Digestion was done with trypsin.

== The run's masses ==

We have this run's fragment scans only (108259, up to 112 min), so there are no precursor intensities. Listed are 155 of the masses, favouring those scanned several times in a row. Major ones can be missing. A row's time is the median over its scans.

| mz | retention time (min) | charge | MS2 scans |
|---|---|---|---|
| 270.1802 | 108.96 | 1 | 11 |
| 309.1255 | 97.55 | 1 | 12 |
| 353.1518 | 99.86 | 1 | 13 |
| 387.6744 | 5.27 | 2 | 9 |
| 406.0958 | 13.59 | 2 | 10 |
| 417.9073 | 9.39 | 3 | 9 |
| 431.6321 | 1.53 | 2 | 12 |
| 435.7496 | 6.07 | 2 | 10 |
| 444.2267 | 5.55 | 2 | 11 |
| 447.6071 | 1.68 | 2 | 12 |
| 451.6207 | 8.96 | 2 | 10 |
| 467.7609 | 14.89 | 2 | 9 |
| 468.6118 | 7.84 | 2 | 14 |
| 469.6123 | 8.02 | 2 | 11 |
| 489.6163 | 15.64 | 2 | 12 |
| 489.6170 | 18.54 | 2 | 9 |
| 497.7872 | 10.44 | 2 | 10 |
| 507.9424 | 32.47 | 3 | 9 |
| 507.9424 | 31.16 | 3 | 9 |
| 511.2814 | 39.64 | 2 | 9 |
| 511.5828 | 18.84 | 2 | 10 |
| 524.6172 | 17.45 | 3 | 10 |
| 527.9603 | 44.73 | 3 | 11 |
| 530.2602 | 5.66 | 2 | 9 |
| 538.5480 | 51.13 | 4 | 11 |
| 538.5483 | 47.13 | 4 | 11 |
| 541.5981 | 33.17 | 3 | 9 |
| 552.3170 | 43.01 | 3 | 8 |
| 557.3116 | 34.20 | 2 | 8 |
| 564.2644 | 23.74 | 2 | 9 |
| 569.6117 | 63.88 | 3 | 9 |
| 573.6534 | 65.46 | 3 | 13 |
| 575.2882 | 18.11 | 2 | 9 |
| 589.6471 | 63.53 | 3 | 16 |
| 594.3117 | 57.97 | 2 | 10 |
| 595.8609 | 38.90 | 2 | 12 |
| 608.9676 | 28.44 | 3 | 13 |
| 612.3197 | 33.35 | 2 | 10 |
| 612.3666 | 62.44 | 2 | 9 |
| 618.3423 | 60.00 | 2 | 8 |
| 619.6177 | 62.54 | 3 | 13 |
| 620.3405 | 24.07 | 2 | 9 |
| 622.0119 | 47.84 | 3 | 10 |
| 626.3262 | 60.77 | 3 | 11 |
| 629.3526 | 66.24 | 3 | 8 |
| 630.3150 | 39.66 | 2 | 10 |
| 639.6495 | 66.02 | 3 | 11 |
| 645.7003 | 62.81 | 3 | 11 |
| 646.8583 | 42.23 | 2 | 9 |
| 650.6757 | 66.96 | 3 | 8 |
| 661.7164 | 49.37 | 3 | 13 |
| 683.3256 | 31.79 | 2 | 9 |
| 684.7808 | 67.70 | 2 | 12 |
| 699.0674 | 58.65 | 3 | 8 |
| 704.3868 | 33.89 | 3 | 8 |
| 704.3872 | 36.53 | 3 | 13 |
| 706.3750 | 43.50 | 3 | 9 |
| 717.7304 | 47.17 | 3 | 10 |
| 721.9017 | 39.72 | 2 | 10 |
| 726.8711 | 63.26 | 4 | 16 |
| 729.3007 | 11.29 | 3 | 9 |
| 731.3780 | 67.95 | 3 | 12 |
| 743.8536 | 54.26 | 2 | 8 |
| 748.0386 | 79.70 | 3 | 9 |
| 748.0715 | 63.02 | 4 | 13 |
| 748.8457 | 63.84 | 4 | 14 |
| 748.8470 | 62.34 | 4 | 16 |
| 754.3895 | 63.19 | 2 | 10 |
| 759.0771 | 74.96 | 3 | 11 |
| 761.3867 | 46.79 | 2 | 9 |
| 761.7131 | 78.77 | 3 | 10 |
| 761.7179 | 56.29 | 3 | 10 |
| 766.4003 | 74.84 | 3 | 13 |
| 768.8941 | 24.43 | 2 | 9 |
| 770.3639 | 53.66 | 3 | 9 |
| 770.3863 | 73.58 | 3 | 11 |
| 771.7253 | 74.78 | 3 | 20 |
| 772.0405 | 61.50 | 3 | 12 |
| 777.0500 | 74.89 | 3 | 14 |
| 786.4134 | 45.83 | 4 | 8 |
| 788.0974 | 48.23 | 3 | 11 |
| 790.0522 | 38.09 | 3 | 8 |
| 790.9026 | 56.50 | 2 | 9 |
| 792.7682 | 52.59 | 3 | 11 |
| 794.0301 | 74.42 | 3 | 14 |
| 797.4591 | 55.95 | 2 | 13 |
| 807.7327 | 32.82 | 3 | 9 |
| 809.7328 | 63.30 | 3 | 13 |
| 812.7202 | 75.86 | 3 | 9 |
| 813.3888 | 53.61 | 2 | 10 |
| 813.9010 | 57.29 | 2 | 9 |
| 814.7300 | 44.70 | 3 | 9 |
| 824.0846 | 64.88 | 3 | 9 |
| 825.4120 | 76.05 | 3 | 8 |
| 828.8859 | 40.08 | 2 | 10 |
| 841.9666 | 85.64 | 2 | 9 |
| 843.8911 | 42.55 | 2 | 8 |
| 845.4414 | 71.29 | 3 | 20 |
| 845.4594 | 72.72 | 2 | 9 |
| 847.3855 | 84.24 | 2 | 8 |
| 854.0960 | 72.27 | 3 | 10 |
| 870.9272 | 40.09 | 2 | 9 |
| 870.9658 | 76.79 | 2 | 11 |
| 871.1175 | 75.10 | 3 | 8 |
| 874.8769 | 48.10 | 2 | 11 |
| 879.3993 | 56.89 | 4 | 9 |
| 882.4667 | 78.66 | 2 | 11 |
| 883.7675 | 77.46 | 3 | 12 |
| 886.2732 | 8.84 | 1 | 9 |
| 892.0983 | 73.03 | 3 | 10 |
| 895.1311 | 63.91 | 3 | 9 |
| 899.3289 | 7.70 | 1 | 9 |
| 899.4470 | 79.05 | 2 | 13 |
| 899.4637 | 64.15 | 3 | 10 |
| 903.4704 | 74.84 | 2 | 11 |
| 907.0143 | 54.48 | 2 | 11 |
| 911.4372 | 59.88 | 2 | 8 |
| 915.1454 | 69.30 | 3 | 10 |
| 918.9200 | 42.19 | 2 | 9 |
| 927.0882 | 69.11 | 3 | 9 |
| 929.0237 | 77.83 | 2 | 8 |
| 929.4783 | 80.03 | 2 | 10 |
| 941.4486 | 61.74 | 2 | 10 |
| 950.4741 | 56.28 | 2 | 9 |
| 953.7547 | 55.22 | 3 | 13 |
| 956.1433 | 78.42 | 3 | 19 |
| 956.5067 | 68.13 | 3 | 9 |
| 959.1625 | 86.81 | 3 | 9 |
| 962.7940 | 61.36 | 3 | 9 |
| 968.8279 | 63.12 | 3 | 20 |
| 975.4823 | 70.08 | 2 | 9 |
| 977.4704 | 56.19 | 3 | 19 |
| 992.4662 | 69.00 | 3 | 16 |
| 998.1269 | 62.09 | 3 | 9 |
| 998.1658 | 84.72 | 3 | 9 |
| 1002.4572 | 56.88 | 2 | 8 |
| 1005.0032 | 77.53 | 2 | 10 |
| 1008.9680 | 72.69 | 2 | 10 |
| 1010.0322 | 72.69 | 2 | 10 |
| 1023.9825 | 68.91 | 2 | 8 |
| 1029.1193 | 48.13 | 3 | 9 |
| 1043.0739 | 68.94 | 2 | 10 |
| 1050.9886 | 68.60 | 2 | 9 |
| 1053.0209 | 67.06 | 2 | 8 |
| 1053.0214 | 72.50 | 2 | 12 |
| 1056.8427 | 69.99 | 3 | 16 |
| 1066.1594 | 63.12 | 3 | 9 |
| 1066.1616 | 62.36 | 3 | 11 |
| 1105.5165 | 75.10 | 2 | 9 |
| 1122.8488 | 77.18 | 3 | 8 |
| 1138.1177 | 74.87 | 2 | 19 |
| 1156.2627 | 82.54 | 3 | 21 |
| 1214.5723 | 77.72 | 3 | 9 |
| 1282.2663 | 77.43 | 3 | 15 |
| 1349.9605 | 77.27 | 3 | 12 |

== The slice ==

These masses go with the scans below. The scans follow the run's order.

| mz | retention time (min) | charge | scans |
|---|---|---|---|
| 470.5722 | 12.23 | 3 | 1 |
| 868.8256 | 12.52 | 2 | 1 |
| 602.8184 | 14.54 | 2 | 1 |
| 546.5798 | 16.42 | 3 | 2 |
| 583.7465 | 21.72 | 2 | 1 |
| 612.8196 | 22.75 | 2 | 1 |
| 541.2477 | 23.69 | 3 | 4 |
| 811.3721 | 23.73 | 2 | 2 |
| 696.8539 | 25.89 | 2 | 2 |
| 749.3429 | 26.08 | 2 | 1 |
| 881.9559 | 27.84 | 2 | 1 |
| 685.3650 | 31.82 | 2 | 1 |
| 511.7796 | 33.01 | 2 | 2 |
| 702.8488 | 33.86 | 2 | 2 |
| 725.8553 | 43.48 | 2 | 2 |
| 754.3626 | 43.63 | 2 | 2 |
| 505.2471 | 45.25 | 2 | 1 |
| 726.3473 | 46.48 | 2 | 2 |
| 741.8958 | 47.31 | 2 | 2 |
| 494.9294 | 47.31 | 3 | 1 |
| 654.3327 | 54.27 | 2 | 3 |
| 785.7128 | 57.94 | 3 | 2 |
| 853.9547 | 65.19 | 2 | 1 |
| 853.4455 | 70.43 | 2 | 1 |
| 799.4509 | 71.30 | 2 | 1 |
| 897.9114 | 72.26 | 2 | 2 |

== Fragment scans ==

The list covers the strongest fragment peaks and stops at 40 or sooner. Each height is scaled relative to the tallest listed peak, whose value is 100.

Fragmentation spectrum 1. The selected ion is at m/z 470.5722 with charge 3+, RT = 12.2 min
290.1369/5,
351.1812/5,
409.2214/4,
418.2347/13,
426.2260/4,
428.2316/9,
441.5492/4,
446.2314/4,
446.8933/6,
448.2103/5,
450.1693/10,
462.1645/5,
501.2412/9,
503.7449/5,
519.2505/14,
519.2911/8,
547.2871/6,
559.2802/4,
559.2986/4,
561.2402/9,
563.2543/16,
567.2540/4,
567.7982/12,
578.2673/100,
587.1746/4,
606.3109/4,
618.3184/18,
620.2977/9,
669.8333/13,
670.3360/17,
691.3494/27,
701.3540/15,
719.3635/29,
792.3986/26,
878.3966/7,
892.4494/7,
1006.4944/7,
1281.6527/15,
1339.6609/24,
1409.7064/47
Fragment matches:
y3	418.23
y4	578.27
y5	691.35
y6	792.40
y7++	446.23
y8	1006.49
y8++	503.74
y9++	567.80
y10	1281.65
y11++	669.83
y11+++	446.89
b5	519.25
b6	618.32
b7	719.36
y4-NH3	561.24
y9-NH3++	559.28
b5-H2O	501.24
b7-H2O	701.35
b7-H2O++	351.18
p	1409.71
y11++ M+1	670.34
Likeliest peptide: AGFKDVTLC[Carbamidomethyl]DRK
ID confidence: 0.99

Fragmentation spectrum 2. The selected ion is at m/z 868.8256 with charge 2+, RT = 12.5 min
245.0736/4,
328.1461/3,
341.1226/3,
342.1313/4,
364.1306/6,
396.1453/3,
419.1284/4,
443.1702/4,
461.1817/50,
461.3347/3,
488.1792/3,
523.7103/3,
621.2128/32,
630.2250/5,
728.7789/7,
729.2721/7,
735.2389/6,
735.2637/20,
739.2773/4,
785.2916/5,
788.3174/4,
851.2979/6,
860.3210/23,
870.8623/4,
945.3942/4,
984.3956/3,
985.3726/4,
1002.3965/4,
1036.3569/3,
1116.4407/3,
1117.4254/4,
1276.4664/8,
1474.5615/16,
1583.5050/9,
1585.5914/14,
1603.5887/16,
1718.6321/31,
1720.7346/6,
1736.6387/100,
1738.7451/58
Fragment matches:
y3	364.13
y4	461.18
y5	621.21
y6	735.26
y8	945.39
b4	419.13
b8	735.24
b11	1002.40
b12	1116.44
b13	1276.47
b15	1474.56
b16	1603.59
y2-H2O	245.07
y4-H2O	443.17
b11-H2O	984.40
b11-NH3	985.37
b16-H2O	1585.59
p-NH3++	860.32
p	1736.64
internal PTE	328.15
internal C[Carbamidomethyl]PTE	488.18
Likeliest peptide: SGC[Carbamidomethyl]NGDSGGPLNC[Carbamidomethyl]PTED
ID confidence: 0.99

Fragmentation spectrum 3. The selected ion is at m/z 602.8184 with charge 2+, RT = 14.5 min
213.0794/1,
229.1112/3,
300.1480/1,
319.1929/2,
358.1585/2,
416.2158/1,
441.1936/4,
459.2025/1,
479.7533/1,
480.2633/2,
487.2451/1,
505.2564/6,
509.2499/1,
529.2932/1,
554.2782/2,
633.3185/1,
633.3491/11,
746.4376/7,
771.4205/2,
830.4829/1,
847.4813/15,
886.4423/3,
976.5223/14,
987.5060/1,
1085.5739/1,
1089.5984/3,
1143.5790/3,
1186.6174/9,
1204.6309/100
Fragment matches:
y3	319.19
y5	505.26
y6	633.35
y7	746.44
y8	847.48
y9	976.52
y10	1089.60
b3	358.16
b4	459.20
b7	771.42
b8	886.44
b9	987.51
y4-H2O	416.22
y5-H2O	487.25
y9-H2O++	479.75
b4-H2O	441.19
b5-H2O	554.28
p	1204.63
Likeliest peptide: DLETLKADTAK
ID confidence: 0.99

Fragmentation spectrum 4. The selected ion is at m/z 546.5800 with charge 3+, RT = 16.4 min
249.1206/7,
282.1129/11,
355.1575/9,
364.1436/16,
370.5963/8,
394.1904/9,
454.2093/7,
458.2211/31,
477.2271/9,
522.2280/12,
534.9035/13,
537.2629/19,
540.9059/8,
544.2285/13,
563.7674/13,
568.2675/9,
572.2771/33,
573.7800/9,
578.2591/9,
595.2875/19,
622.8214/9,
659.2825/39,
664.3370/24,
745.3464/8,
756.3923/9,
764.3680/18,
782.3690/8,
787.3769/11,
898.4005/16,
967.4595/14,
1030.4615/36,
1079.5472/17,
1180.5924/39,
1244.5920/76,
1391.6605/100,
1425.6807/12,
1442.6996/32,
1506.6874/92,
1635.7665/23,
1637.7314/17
Fragment matches:
y4	522.23
y5	659.28
y6	787.38
y6++	394.19
y7++	458.22
y8	1030.46
y9++	572.28
y10	1244.59
y11	1391.66
y12	1506.69
y5-CH4SO	595.29
y7-NH3	898.40
y9-CH4SO	1079.55
y9-NH3++	563.77
y10-CH4SO	1180.59
p-NH3+++	540.91
p	1637.73
internal FT	249.12
internal DFT	364.14
internal DFTL	477.23
Likeliest peptide: MDFTLDQKHEM[Oxidation]AR
ID confidence: 0.99

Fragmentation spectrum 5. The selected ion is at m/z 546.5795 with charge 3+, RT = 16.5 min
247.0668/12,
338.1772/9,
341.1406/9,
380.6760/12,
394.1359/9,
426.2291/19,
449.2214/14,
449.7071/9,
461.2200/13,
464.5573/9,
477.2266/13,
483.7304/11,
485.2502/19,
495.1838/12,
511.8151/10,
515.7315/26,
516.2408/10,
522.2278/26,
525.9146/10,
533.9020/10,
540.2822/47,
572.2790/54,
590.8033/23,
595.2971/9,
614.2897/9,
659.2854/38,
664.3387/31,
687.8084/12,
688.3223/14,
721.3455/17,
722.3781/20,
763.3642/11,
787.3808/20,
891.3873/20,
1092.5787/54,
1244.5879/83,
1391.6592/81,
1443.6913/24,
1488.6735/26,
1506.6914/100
Same precursor as scan 4 and at about the same time. Shared peaks include that scan's y4, y5, y6, y9++, y10, y11 and y12.
Fragment matches:
y4	522.23
y5	659.29
y6	787.38
y8++	515.73
y9++	572.28
y10	1244.59
y11	1391.66
y11+++	464.56
y12	1506.69
b3	394.14
b4	495.18
y7-H2O++	449.22
y7-NH3++	449.71
y10-NH3++	614.29
y11-NH3++	687.81
y12-H2O	1488.67
internal DFTL	477.23
Likeliest peptide: MDFTLDQKHEM[Oxidation]AR
ID confidence: 0.99

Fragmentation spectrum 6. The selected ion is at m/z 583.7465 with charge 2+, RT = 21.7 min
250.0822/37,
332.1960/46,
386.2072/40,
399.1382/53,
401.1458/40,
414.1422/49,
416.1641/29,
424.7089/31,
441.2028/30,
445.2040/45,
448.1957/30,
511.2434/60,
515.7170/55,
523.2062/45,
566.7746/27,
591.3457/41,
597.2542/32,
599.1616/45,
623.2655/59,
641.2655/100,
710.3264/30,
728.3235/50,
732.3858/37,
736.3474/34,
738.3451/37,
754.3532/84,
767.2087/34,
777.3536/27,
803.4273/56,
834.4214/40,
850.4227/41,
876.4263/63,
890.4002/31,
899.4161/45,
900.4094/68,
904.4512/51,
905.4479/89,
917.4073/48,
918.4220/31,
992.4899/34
Fragment matches:
y2	250.08
b5	641.27
b6	754.35
b7	917.41
b5-H2O	623.27
b6-H2O	736.35
b7-H2O	899.42
Likeliest peptide: EIC[Carbamidomethyl]HTLYC[Carbamidomethyl]A
ID confidence: 0.60

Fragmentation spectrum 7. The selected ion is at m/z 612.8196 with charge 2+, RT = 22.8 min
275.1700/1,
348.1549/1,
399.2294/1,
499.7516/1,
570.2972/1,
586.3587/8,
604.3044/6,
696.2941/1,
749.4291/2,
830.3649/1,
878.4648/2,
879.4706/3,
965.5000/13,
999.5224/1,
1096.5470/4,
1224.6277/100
Fragment matches:
y5	586.36
y6	749.43
y7	878.46
y8	965.50
y9	1096.55
b6	696.29
y3-NH3	399.23
p-NH3++	604.30
p	1224.63
y7 M+1	879.47
Likeliest peptide: KMSEYGLQLR
ID confidence: 0.99

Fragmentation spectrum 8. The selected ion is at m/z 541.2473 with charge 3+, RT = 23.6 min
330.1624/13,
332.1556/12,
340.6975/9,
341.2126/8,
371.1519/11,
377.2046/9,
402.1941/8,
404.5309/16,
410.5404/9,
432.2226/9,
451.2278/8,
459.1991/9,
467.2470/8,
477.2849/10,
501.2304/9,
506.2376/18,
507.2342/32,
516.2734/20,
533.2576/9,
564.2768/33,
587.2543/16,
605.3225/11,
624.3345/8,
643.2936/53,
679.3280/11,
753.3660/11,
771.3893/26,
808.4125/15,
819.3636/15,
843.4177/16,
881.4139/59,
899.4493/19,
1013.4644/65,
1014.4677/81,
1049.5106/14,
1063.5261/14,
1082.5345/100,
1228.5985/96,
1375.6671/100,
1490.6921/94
Against scan 5, this peptide measures about 16.00 Da lighter. Shifted by that mass, divided by the ion's charge: scan 5's y4 to 506.24, y5 to 643.29, y6 to 771.39, y9++ to 564.28, y10 to 1228.60.
Fragment matches:
y4	506.24
y5	643.29
y6	771.39
y7	899.45
y8	1014.47
y9++	564.28
y10	1228.60
y11	1375.67
y12	1490.69
y6-H2O	753.37
y11-H2O++	679.33
internal TLD	330.16
Likeliest peptide: MDFTLDQKHEMAR
ID confidence: 0.99

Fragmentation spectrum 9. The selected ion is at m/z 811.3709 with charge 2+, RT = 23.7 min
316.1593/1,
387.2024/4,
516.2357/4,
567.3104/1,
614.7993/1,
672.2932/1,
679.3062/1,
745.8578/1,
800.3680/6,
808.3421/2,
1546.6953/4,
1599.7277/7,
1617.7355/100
Fragment matches:
y10++	614.80
y12++	745.86
Likeliest peptide: MDFTLDQKHEMAR
ID confidence: 0.60

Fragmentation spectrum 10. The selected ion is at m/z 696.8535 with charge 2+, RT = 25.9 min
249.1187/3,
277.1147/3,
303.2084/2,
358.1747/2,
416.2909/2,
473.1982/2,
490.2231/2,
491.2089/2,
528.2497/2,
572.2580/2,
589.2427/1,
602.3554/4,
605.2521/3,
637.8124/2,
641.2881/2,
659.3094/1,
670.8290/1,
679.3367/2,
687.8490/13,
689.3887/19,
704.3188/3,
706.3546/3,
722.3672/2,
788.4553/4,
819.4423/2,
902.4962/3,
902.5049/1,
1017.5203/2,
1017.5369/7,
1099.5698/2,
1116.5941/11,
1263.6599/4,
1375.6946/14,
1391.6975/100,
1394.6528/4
Fragment matches:
y2	303.21
y3	416.29
y5	602.36
y6	689.39
y7	788.46
y8	902.50
y9	1017.54
y10	1116.59
y11	1263.66
b2	277.11
b4	491.21
b5	605.25
b6	704.32
y10-NH3	1099.57
b3-H2O	358.17
b4-H2O	473.20
a2	249.12
p-H2O++	687.85
Likeliest peptide: EFVDNVSGEIKR
ID confidence: 0.99

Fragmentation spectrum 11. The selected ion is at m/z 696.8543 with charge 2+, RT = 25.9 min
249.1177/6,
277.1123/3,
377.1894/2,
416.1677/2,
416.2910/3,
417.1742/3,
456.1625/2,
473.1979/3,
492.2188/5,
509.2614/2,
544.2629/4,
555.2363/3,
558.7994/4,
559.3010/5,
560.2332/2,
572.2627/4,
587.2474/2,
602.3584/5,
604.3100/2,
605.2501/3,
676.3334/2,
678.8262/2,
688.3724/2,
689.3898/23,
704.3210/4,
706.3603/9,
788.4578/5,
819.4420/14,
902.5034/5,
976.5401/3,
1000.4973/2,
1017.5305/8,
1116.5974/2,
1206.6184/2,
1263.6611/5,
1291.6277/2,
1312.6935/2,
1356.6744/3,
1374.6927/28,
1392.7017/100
Same precursor as scan 10 and at about the same time. The peaks in common include that scan's y3, y5, y6, y7, y8, y9, y10 and y11.
Fragment matches:
y3	416.29
y5	602.36
y6	689.39
y7	788.46
y8	902.50
y9	1017.53
y9++	509.26
y10	1116.60
y10++	558.80
y11	1263.66
b2	277.11
b5	605.25
b6	704.32
y9-NH3	1000.50
b4-H2O	473.20
b5-H2O	587.25
a2	249.12
p	1392.70
y10++ M+1	559.30
Likeliest peptide: EFVDNVSGEIKR
ID confidence: 0.99

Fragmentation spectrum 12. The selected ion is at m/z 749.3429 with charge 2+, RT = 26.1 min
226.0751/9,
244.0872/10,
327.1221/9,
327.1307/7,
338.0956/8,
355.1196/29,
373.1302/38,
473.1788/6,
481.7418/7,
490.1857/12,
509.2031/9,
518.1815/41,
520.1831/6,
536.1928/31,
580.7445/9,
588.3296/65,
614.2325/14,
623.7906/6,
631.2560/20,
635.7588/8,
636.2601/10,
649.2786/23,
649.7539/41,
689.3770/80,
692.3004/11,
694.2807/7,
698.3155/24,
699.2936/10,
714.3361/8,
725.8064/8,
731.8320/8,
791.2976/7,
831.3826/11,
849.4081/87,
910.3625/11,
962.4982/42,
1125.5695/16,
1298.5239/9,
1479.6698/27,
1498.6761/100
Fragment matches:
y6	588.33
y7	689.38
y8	849.41
y9	962.50
y9++	481.74
y10	1125.57
b2	244.09
b3	373.13
b4	536.19
b5	649.28
b7	910.36
y8-H2O	831.38
b3-H2O	355.12
b4-H2O	518.18
b5-H2O	631.26
b6-H2O	791.30
Likeliest peptide: ENEYLC[Carbamidomethyl]TPTGVSK
ID confidence: 0.90

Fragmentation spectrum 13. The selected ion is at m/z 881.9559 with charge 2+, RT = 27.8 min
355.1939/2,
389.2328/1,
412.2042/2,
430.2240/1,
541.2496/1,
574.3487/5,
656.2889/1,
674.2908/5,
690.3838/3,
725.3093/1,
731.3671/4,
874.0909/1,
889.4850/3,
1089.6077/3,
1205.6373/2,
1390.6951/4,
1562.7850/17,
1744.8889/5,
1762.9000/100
Fragment matches:
y3	389.23
y5	574.35
y8	889.49
y10	1089.61
y13	1390.70
y14++	731.37
y15	1562.79
b5	430.22
b7	674.29
b4-H2O	355.19
b6-H2O	541.25
b7-H2O	656.29
Likeliest peptide: TVTAGEDSITVDGKEIK
ID confidence: 0.99

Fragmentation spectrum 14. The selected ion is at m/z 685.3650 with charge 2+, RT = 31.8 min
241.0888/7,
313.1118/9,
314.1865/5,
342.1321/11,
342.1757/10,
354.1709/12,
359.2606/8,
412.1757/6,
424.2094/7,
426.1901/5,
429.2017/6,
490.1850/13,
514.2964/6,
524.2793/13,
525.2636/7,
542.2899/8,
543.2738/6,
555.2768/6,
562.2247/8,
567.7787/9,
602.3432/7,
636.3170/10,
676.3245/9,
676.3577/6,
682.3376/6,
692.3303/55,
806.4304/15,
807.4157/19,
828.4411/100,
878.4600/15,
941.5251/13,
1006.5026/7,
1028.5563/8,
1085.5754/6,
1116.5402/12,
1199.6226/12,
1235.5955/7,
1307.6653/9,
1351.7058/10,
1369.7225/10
Fragment matches:
y3	359.26
y6	602.34
y8	828.44
y9	941.53
y10	1028.56
y11	1085.58
y12	1199.62
b4	342.18
b5	429.20
b6	542.29
b5-NH3	412.18
b6-H2O	524.28
b6-NH3	525.26
a6	514.30
p-H2O++	676.36
p	1369.72
Likeliest peptide: AVNGSLPEDGALVK
ID confidence: 0.99

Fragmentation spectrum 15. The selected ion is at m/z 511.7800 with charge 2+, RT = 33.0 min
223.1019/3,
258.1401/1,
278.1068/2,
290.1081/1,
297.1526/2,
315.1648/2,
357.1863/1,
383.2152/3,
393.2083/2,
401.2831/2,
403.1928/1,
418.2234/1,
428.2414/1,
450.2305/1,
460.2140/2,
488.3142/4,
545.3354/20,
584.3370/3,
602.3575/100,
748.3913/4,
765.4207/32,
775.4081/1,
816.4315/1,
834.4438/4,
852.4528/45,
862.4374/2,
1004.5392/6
Fragment matches:
y3	401.28
y4	488.31
y5	545.34
y6	602.36
y7	765.42
y7++	383.22
y8	852.45
b3	258.14
y7-NH3	748.39
y8-H2O	834.44
b4-H2O	403.19
b5-H2O	460.21
internal GGSL	315.16
Likeliest peptide: GLSYGGSLIR
ID confidence: 0.99

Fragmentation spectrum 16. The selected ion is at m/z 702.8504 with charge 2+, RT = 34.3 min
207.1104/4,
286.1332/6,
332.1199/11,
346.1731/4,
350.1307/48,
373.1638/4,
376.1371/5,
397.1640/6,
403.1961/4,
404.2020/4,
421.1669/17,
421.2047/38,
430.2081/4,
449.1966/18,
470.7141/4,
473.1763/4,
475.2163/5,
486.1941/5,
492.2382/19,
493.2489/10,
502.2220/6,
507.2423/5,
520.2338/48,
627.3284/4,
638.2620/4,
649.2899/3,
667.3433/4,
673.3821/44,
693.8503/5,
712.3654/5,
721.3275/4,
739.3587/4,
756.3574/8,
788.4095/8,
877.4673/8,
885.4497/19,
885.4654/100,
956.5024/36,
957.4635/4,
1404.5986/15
Fragment matches:
y7	673.38
y8	788.41
y9	885.47
y10	956.50
b3	350.13
b4	449.20
b5	520.23
b3-H2O	332.12
b5-H2O	502.22
a2	207.11
a4	421.20
a5	492.24
p-H2O++	693.85
Likeliest peptide: FSDVAPDPSLASAK
ID confidence: 0.90

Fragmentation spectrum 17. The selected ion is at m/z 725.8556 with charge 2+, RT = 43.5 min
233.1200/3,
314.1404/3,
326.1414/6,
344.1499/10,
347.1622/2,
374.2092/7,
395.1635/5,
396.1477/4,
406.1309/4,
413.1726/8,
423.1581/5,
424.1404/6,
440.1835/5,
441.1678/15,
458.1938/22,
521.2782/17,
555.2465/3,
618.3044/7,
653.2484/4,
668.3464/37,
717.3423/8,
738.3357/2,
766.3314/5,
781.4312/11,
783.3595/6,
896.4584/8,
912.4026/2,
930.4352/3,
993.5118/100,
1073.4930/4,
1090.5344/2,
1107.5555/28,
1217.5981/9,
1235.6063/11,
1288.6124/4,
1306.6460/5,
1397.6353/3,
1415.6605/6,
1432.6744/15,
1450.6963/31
Fragment matches:
y3	374.21
y4	521.28
y5	668.35
y6	781.43
y7	896.46
y8	993.51
y9	1107.56
y10	1235.61
y10++	618.30
y11	1306.65
b4	344.15
b5	458.19
b6	555.25
b8	783.36
b9	930.44
y9-NH3	1090.53
y10-H2O	1217.60
y11-H2O	1288.61
b4-H2O	326.14
b5-H2O	440.18
b5-NH3	441.17
b7-NH3	653.25
b8-NH3	766.33
b9-H2O	912.40
p-NH3++	717.34
p	1450.70
Likeliest peptide: GSAQNPDIFFQAR
ID confidence: 0.99

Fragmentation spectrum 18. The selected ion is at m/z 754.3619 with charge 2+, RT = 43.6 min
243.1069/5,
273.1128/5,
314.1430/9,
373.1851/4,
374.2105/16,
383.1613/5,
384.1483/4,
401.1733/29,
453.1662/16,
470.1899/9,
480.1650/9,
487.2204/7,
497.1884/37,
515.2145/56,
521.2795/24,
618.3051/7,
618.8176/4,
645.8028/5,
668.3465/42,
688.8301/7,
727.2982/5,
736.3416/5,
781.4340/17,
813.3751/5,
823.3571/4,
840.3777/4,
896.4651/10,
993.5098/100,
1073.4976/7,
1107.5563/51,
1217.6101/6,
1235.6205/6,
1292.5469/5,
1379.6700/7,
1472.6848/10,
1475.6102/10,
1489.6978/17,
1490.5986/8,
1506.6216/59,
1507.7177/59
Against scan 17, the neutral mass is about 57.01 Da heavier. Recurring here: scan 17's y4, y5, y6, y7, y8, y9, y10 and y10++. Moved by the same mass: that scan's b4 to 401.17, b5 to 515.21, b8 to 840.38.
Fragment matches:
y3	374.21
y4	521.28
y5	668.35
y6	781.43
y7	896.47
y8	993.51
y9	1107.56
y10	1235.62
y10++	618.31
b3	273.11
b4	401.17
b5	515.21
b7	727.30
b8	840.38
y10-H2O	1217.61
y12-NH3++	688.83
b4-H2O	383.16
b4-NH3	384.15
b8-NH3	823.36
a5	487.22
p	1507.72
internal QN	243.11
internal AQN	314.14
Likeliest peptide: [Carbamidomethyl]-GSAQNPDIFFQAR
ID confidence: 0.65

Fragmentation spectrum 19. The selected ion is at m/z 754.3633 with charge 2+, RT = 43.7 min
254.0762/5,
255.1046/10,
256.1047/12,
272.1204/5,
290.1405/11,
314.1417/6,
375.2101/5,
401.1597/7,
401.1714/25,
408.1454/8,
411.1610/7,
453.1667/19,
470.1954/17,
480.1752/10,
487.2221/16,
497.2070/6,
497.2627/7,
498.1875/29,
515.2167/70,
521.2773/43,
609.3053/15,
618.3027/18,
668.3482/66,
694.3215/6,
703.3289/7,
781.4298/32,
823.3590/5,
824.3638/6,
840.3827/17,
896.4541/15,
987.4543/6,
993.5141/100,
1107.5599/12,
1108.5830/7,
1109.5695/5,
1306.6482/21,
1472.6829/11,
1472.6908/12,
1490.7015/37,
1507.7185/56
Relative to scan 17, the neutral mass is about 57.02 Da heavier. The peaks in common include scan 17's y4, y5, y6, y7, y8, y9, y10++ and y11. Moved by the same mass: that scan's b4 to 401.17, b5 to 515.22, b8 to 840.38, b9 to 987.45.
Fragment matches:
y4	521.28
y5	668.35
y6	781.43
y7	896.45
y8	993.51
y8++	497.26
y9	1107.56
y10++	618.30
y11	1306.65
b4	401.17
b5	515.22
b8	840.38
b9	987.45
y10-H2O++	609.31
b3-H2O	255.10
b5-H2O	497.21
b5-NH3	498.19
b8-NH3	823.36
a5	487.22
p	1507.72
internal AQN	314.14
Likeliest peptide: [Carbamidomethyl]-GSAQNPDIFFQAR
ID confidence: 0.55

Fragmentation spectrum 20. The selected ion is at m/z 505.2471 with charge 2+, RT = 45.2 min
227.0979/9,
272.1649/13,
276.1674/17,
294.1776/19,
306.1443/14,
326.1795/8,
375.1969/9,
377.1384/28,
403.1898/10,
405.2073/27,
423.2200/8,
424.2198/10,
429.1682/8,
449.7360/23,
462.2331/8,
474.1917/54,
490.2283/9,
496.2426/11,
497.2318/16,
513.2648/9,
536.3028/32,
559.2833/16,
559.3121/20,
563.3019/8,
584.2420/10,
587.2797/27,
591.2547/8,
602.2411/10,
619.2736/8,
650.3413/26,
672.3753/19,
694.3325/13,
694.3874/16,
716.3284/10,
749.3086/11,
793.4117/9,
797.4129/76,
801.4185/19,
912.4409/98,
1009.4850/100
Fragment matches:
y2	294.18
y3	423.22
y4	536.30
y5	650.34
y6	797.41
y7	912.44
b4	474.19
b5	587.28
b6	716.33
y2-H2O	276.17
y3-H2O	405.21
a5	559.28
p-H2O++	496.24
p	1009.49
internal FNI	375.20
internal DFNI	490.23
Likeliest peptide: PDFNIEFK
ID confidence: 0.99

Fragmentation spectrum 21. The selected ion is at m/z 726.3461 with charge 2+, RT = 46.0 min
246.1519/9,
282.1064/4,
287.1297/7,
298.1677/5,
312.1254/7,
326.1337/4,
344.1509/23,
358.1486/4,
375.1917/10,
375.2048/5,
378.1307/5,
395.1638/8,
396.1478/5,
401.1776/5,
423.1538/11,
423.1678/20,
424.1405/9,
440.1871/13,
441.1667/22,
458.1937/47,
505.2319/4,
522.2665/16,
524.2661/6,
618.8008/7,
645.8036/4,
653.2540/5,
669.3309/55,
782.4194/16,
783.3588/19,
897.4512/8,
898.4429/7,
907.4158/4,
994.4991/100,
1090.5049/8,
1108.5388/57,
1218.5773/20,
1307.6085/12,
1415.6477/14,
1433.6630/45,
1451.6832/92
Compared with scan 17, the neutral mass is about 0.98 Da heavier. The peaks in common include that scan's b4, b5 and b8. Moved by the same mass: scan 17's y4 to 522.27, y5 to 669.33, y6 to 782.42, y7 to 897.45, y8 to 994.50.
Fragment matches:
y2	246.15
y3	375.20
y4	522.27
y5	669.33
y6	782.42
y7	897.45
y8	994.50
y9	1108.54
y10++	618.80
b4	344.15
b5	458.19
b8	783.36
y4-NH3	505.23
y10-H2O	1218.58
y11-NH3++	645.80
b5-H2O	440.19
b5-NH3	441.17
b7-NH3	653.25
p	1451.68
internal SAQN	401.18
Likeliest peptide: GSAQNPDIFFQ[Deamidated]AR
ID confidence: 0.98

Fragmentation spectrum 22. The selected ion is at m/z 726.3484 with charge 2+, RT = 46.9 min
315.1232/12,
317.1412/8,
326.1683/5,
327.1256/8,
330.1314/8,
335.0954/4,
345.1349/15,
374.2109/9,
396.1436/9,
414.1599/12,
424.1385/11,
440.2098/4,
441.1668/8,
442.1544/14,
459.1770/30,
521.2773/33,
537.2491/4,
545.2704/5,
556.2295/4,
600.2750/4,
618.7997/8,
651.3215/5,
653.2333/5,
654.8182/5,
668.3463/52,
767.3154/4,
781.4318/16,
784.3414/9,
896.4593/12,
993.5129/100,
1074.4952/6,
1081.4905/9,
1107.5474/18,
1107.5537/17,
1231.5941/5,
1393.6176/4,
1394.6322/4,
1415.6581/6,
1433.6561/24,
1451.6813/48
Compared with scan 17, the neutral mass is about 0.99 Da heavier. Shared peaks include scan 17's y3, y4, y5, y6, y7, y8 and y9. Moved by the same mass, divided by the ion's charge: that scan's b4 to 345.13, b5 to 459.18, b6 to 556.23, b8 to 784.34, y10++ to 618.80.
Fragment matches:
y3	374.21
y4	521.28
y5	668.35
y6	781.43
y7	896.46
y8	993.51
y9	1107.55
y10++	618.80
y12	1394.63
b4	345.13
b5	459.18
b6	556.23
b8	784.34
y5-NH3	651.32
y7-NH3++	440.21
y9-H2O++	545.27
b4-H2O	327.13
b5-H2O	441.17
b5-NH3	442.15
b8-NH3	767.32
a4	317.14
p	1451.68
internal PDI	326.17
Likeliest peptide: GSAQ[Deamidated]NPDIFFQAR
ID confidence: 0.95

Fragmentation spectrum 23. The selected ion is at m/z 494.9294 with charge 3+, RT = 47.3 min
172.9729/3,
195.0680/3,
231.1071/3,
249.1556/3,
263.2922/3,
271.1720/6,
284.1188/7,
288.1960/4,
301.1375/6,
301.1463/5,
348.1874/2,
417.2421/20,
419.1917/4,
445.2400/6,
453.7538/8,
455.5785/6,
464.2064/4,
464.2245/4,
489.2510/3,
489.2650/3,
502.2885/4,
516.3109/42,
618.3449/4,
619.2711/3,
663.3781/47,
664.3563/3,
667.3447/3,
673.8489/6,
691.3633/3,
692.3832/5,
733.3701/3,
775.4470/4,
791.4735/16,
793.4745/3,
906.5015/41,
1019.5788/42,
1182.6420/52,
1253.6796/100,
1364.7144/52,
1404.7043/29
Fragment matches:
y2	288.20
y3	417.24
y4	516.31
y5	663.38
y6	791.47
y7	906.50
y7++	453.75
y8	1019.58
y9	1182.64
y10	1253.68
y11++	691.36
b3	301.15
b4	464.21
y2-NH3	271.17
y7-NH3++	445.24
y10-H2O++	618.34
y11-NH3	1364.71
b3-NH3	284.12
p-NH3+++	489.25
internal AYI	348.19
internal FVEL	489.27
Likeliest peptide: TQAYIDKFVELR
ID confidence: 0.99

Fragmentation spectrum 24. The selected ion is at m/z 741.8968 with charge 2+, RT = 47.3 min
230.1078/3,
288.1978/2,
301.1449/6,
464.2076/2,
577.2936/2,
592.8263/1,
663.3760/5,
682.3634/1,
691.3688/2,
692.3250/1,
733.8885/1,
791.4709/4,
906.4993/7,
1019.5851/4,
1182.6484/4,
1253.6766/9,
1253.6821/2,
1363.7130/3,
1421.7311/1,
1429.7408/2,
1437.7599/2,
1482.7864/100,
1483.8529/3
The same neutral mass as scan 23, in a different charge state and at about the same time. Recurring here: scan 23's y2, y5, y6, y7, y8, y9, y10 and y11++.
Fragment matches:
y2	288.20
y5	663.38
y6	791.47
y7	906.50
y8	1019.59
y9	1182.65
y10	1253.68
y11++	691.37
b2	230.11
b3	301.14
b4	464.21
b5	577.29
b6	692.33
y11-H2O	1363.71
y11-H2O++	682.36
p	1482.79
Likeliest peptide: TQAYIDKFVELR
ID confidence: 0.99

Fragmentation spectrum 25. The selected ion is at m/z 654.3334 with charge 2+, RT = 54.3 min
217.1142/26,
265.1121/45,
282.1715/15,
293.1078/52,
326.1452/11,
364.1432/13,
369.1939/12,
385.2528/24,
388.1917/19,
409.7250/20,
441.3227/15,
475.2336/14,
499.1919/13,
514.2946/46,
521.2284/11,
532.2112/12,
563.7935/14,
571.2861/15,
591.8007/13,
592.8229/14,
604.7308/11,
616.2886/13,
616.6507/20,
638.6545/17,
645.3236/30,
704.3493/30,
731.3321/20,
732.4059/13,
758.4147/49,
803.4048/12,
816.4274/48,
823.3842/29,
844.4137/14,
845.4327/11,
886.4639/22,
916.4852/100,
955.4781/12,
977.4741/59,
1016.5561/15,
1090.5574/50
Fragment matches: nothing assigned
Likeliest peptide: no confident match

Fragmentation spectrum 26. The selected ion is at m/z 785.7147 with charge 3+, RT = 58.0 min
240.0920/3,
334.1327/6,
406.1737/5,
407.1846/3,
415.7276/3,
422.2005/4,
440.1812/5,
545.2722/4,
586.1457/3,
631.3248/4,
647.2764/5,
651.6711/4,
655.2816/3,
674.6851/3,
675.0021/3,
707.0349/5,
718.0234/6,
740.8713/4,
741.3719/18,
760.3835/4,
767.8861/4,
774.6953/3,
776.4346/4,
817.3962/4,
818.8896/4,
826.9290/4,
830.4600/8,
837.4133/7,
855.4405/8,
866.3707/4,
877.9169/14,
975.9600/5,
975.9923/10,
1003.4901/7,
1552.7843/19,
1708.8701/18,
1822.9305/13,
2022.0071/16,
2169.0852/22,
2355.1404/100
Fragment matches:
y8	830.46
y8++	415.73
y14++	741.37
y15	1552.78
y17	1708.87
y18	1822.93
y19++	975.99
y20	2022.01
y21	2169.09
b6	647.28
y15-H2O++	767.89
p	2355.14
Likeliest peptide: GEFAQNGVANDLAHTPGVLSMAR
ID confidence: 0.90

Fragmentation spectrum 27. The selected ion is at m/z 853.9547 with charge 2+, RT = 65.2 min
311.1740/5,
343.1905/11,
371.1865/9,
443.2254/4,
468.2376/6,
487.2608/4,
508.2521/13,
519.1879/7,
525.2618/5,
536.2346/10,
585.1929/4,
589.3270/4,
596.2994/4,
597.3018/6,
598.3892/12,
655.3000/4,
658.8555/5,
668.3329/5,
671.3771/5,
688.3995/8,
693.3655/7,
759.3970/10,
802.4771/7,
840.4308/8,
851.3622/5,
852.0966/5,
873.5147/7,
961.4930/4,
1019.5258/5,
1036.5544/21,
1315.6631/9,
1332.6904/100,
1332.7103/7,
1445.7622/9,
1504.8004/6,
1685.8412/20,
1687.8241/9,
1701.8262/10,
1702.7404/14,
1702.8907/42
Fragment matches:
y5	487.26
y7	671.38
y10	1019.53
b5	589.33
b6	688.40
b9	1036.55
b3-H2O	311.17
Likeliest peptide: NTILFVGYQAIGTPGR
ID confidence: 0.90

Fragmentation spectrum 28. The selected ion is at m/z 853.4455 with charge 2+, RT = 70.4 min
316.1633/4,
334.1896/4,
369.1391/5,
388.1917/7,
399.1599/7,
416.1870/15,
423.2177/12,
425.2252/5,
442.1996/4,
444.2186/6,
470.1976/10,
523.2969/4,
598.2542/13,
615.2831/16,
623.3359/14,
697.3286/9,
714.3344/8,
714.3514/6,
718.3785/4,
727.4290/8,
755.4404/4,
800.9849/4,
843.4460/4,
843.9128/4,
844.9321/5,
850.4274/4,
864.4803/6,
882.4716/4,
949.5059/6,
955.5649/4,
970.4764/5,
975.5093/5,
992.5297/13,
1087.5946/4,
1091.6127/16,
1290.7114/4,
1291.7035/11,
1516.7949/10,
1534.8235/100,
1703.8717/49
Fragment matches:
y3	423.22
y5	623.34
y7	864.48
y8	992.53
y9	1091.61
y11	1290.71
y13	1534.82
b4	416.19
b6	615.28
b7	714.35
b9	970.48
y8-NH3	975.51
y13-H2O	1516.79
b4-NH3	399.16
b5-NH3	470.20
b6-NH3	598.25
b7-NH3	697.33
p-NH3++	844.93
internal PFA	316.16
internal PFAQ	444.22
Likeliest peptide: GNPFAQVQQLTVFEK
ID confidence: 0.99

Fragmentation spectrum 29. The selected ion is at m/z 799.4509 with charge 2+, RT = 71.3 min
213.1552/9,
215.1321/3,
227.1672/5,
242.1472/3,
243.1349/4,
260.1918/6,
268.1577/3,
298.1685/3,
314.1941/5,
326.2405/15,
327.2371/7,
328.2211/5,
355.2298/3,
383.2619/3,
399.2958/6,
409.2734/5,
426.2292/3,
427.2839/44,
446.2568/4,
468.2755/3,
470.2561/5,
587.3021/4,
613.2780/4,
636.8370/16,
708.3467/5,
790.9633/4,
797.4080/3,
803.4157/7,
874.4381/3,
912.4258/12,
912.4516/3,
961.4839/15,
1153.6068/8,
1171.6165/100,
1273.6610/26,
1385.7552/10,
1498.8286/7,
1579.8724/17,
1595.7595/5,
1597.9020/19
Fragment matches:
y2	260.19
y4	446.26
y7	803.42
y8	874.44
y9	961.48
y11	1171.62
y12++	636.84
y13	1385.76
y14	1498.83
b2	213.16
b3	326.24
b4	427.28
y11-H2O	1153.61
b4-H2O	409.27
a4	399.30
p	1597.90
internal LIT	328.22
internal PISAED	613.28
Likeliest peptide: VLITPISAEDLADIK
ID confidence: 0.99

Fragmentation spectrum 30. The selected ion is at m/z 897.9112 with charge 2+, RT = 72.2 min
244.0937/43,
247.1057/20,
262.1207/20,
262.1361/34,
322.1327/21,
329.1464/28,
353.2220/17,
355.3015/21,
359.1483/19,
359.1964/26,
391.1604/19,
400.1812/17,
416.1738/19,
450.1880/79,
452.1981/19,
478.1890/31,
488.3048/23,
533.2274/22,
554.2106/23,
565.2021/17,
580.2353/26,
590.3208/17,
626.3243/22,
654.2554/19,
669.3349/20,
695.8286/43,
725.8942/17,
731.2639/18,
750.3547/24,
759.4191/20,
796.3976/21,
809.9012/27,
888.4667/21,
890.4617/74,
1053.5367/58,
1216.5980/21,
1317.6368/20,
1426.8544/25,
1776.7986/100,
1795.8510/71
Fragment matches:
y2	262.14
y4	488.30
y7	759.42
y8	890.46
y9	1053.54
y10	1216.60
y11	1317.64
b5	478.19
internal ADG	244.09
Likeliest peptide: AADGYTYYMAEALLDK
ID confidence: 0.90

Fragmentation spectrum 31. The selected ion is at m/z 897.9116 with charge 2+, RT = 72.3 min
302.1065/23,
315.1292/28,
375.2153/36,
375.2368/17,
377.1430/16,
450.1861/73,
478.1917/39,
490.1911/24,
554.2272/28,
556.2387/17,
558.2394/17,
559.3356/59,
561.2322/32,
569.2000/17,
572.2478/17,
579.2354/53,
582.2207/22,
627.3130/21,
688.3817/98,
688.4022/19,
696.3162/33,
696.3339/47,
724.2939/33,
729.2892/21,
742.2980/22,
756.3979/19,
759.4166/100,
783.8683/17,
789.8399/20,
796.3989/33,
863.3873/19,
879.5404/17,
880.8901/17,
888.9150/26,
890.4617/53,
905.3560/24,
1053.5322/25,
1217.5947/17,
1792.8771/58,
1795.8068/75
The same precursor as scan 30 and at about the same time. Recurring here: scan 30's b5, y7, y8 and y9.
Fragment matches:
y3	375.22
y5	559.34
y6	688.38
y7	759.42
y8	890.46
y9	1053.53
b4	315.13
b5	478.19
b6	579.24
b7	742.30
b8	905.36
b6-H2O	561.23
b7-H2O	724.29
p-H2O++	888.92
Likeliest peptide: AADGYTYYMAEALLDK
ID confidence: 0.99

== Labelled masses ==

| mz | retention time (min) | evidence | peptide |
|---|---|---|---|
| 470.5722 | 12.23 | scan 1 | AGFKDVTLC[Carbamidomethyl]DRK |
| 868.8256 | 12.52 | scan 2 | SGC[Carbamidomethyl]NGDSGGPLNC[Carbamidomethyl]PTED |
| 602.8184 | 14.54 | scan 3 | DLETLKADTAK |
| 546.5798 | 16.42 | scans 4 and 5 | MDFTLDQKHEM[Oxidation]AR |
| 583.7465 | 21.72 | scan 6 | EIC[Carbamidomethyl]HTLYC[Carbamidomethyl]A (uncertain) |
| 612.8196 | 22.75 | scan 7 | KMSEYGLQLR |
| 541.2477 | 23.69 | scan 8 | MDFTLDQKHEMAR |
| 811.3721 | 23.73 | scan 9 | MDFTLDQKHEMAR (uncertain) |
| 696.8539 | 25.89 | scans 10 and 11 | EFVDNVSGEIKR |
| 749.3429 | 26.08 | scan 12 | ENEYLC[Carbamidomethyl]TPTGVSK |
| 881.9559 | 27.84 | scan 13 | TVTAGEDSITVDGKEIK |
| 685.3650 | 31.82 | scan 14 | AVNGSLPEDGALVK |
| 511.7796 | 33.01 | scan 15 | GLSYGGSLIR |
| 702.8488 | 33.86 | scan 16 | FSDVAPDPSLASAK |
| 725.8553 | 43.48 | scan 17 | GSAQNPDIFFQAR |
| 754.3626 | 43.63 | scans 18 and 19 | [Carbamidomethyl]-GSAQNPDIFFQAR (uncertain) |
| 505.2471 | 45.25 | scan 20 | PDFNIEFK |
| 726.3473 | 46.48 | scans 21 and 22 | GSAQNPDIFFQ[Deamidated]AR |
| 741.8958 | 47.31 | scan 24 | TQAYIDKFVELR |
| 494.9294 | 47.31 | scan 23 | TQAYIDKFVELR |
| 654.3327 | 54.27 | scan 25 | unassigned |
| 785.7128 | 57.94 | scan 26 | GEFAQNGVANDLAHTPGVLSMAR |
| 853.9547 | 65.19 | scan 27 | NTILFVGYQAIGTPGR |
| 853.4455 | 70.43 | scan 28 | GNPFAQVQQLTVFEK |
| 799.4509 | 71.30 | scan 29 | VLITPISAEDLADIK |
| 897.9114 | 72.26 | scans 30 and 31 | AADGYTYYMAEALLDK |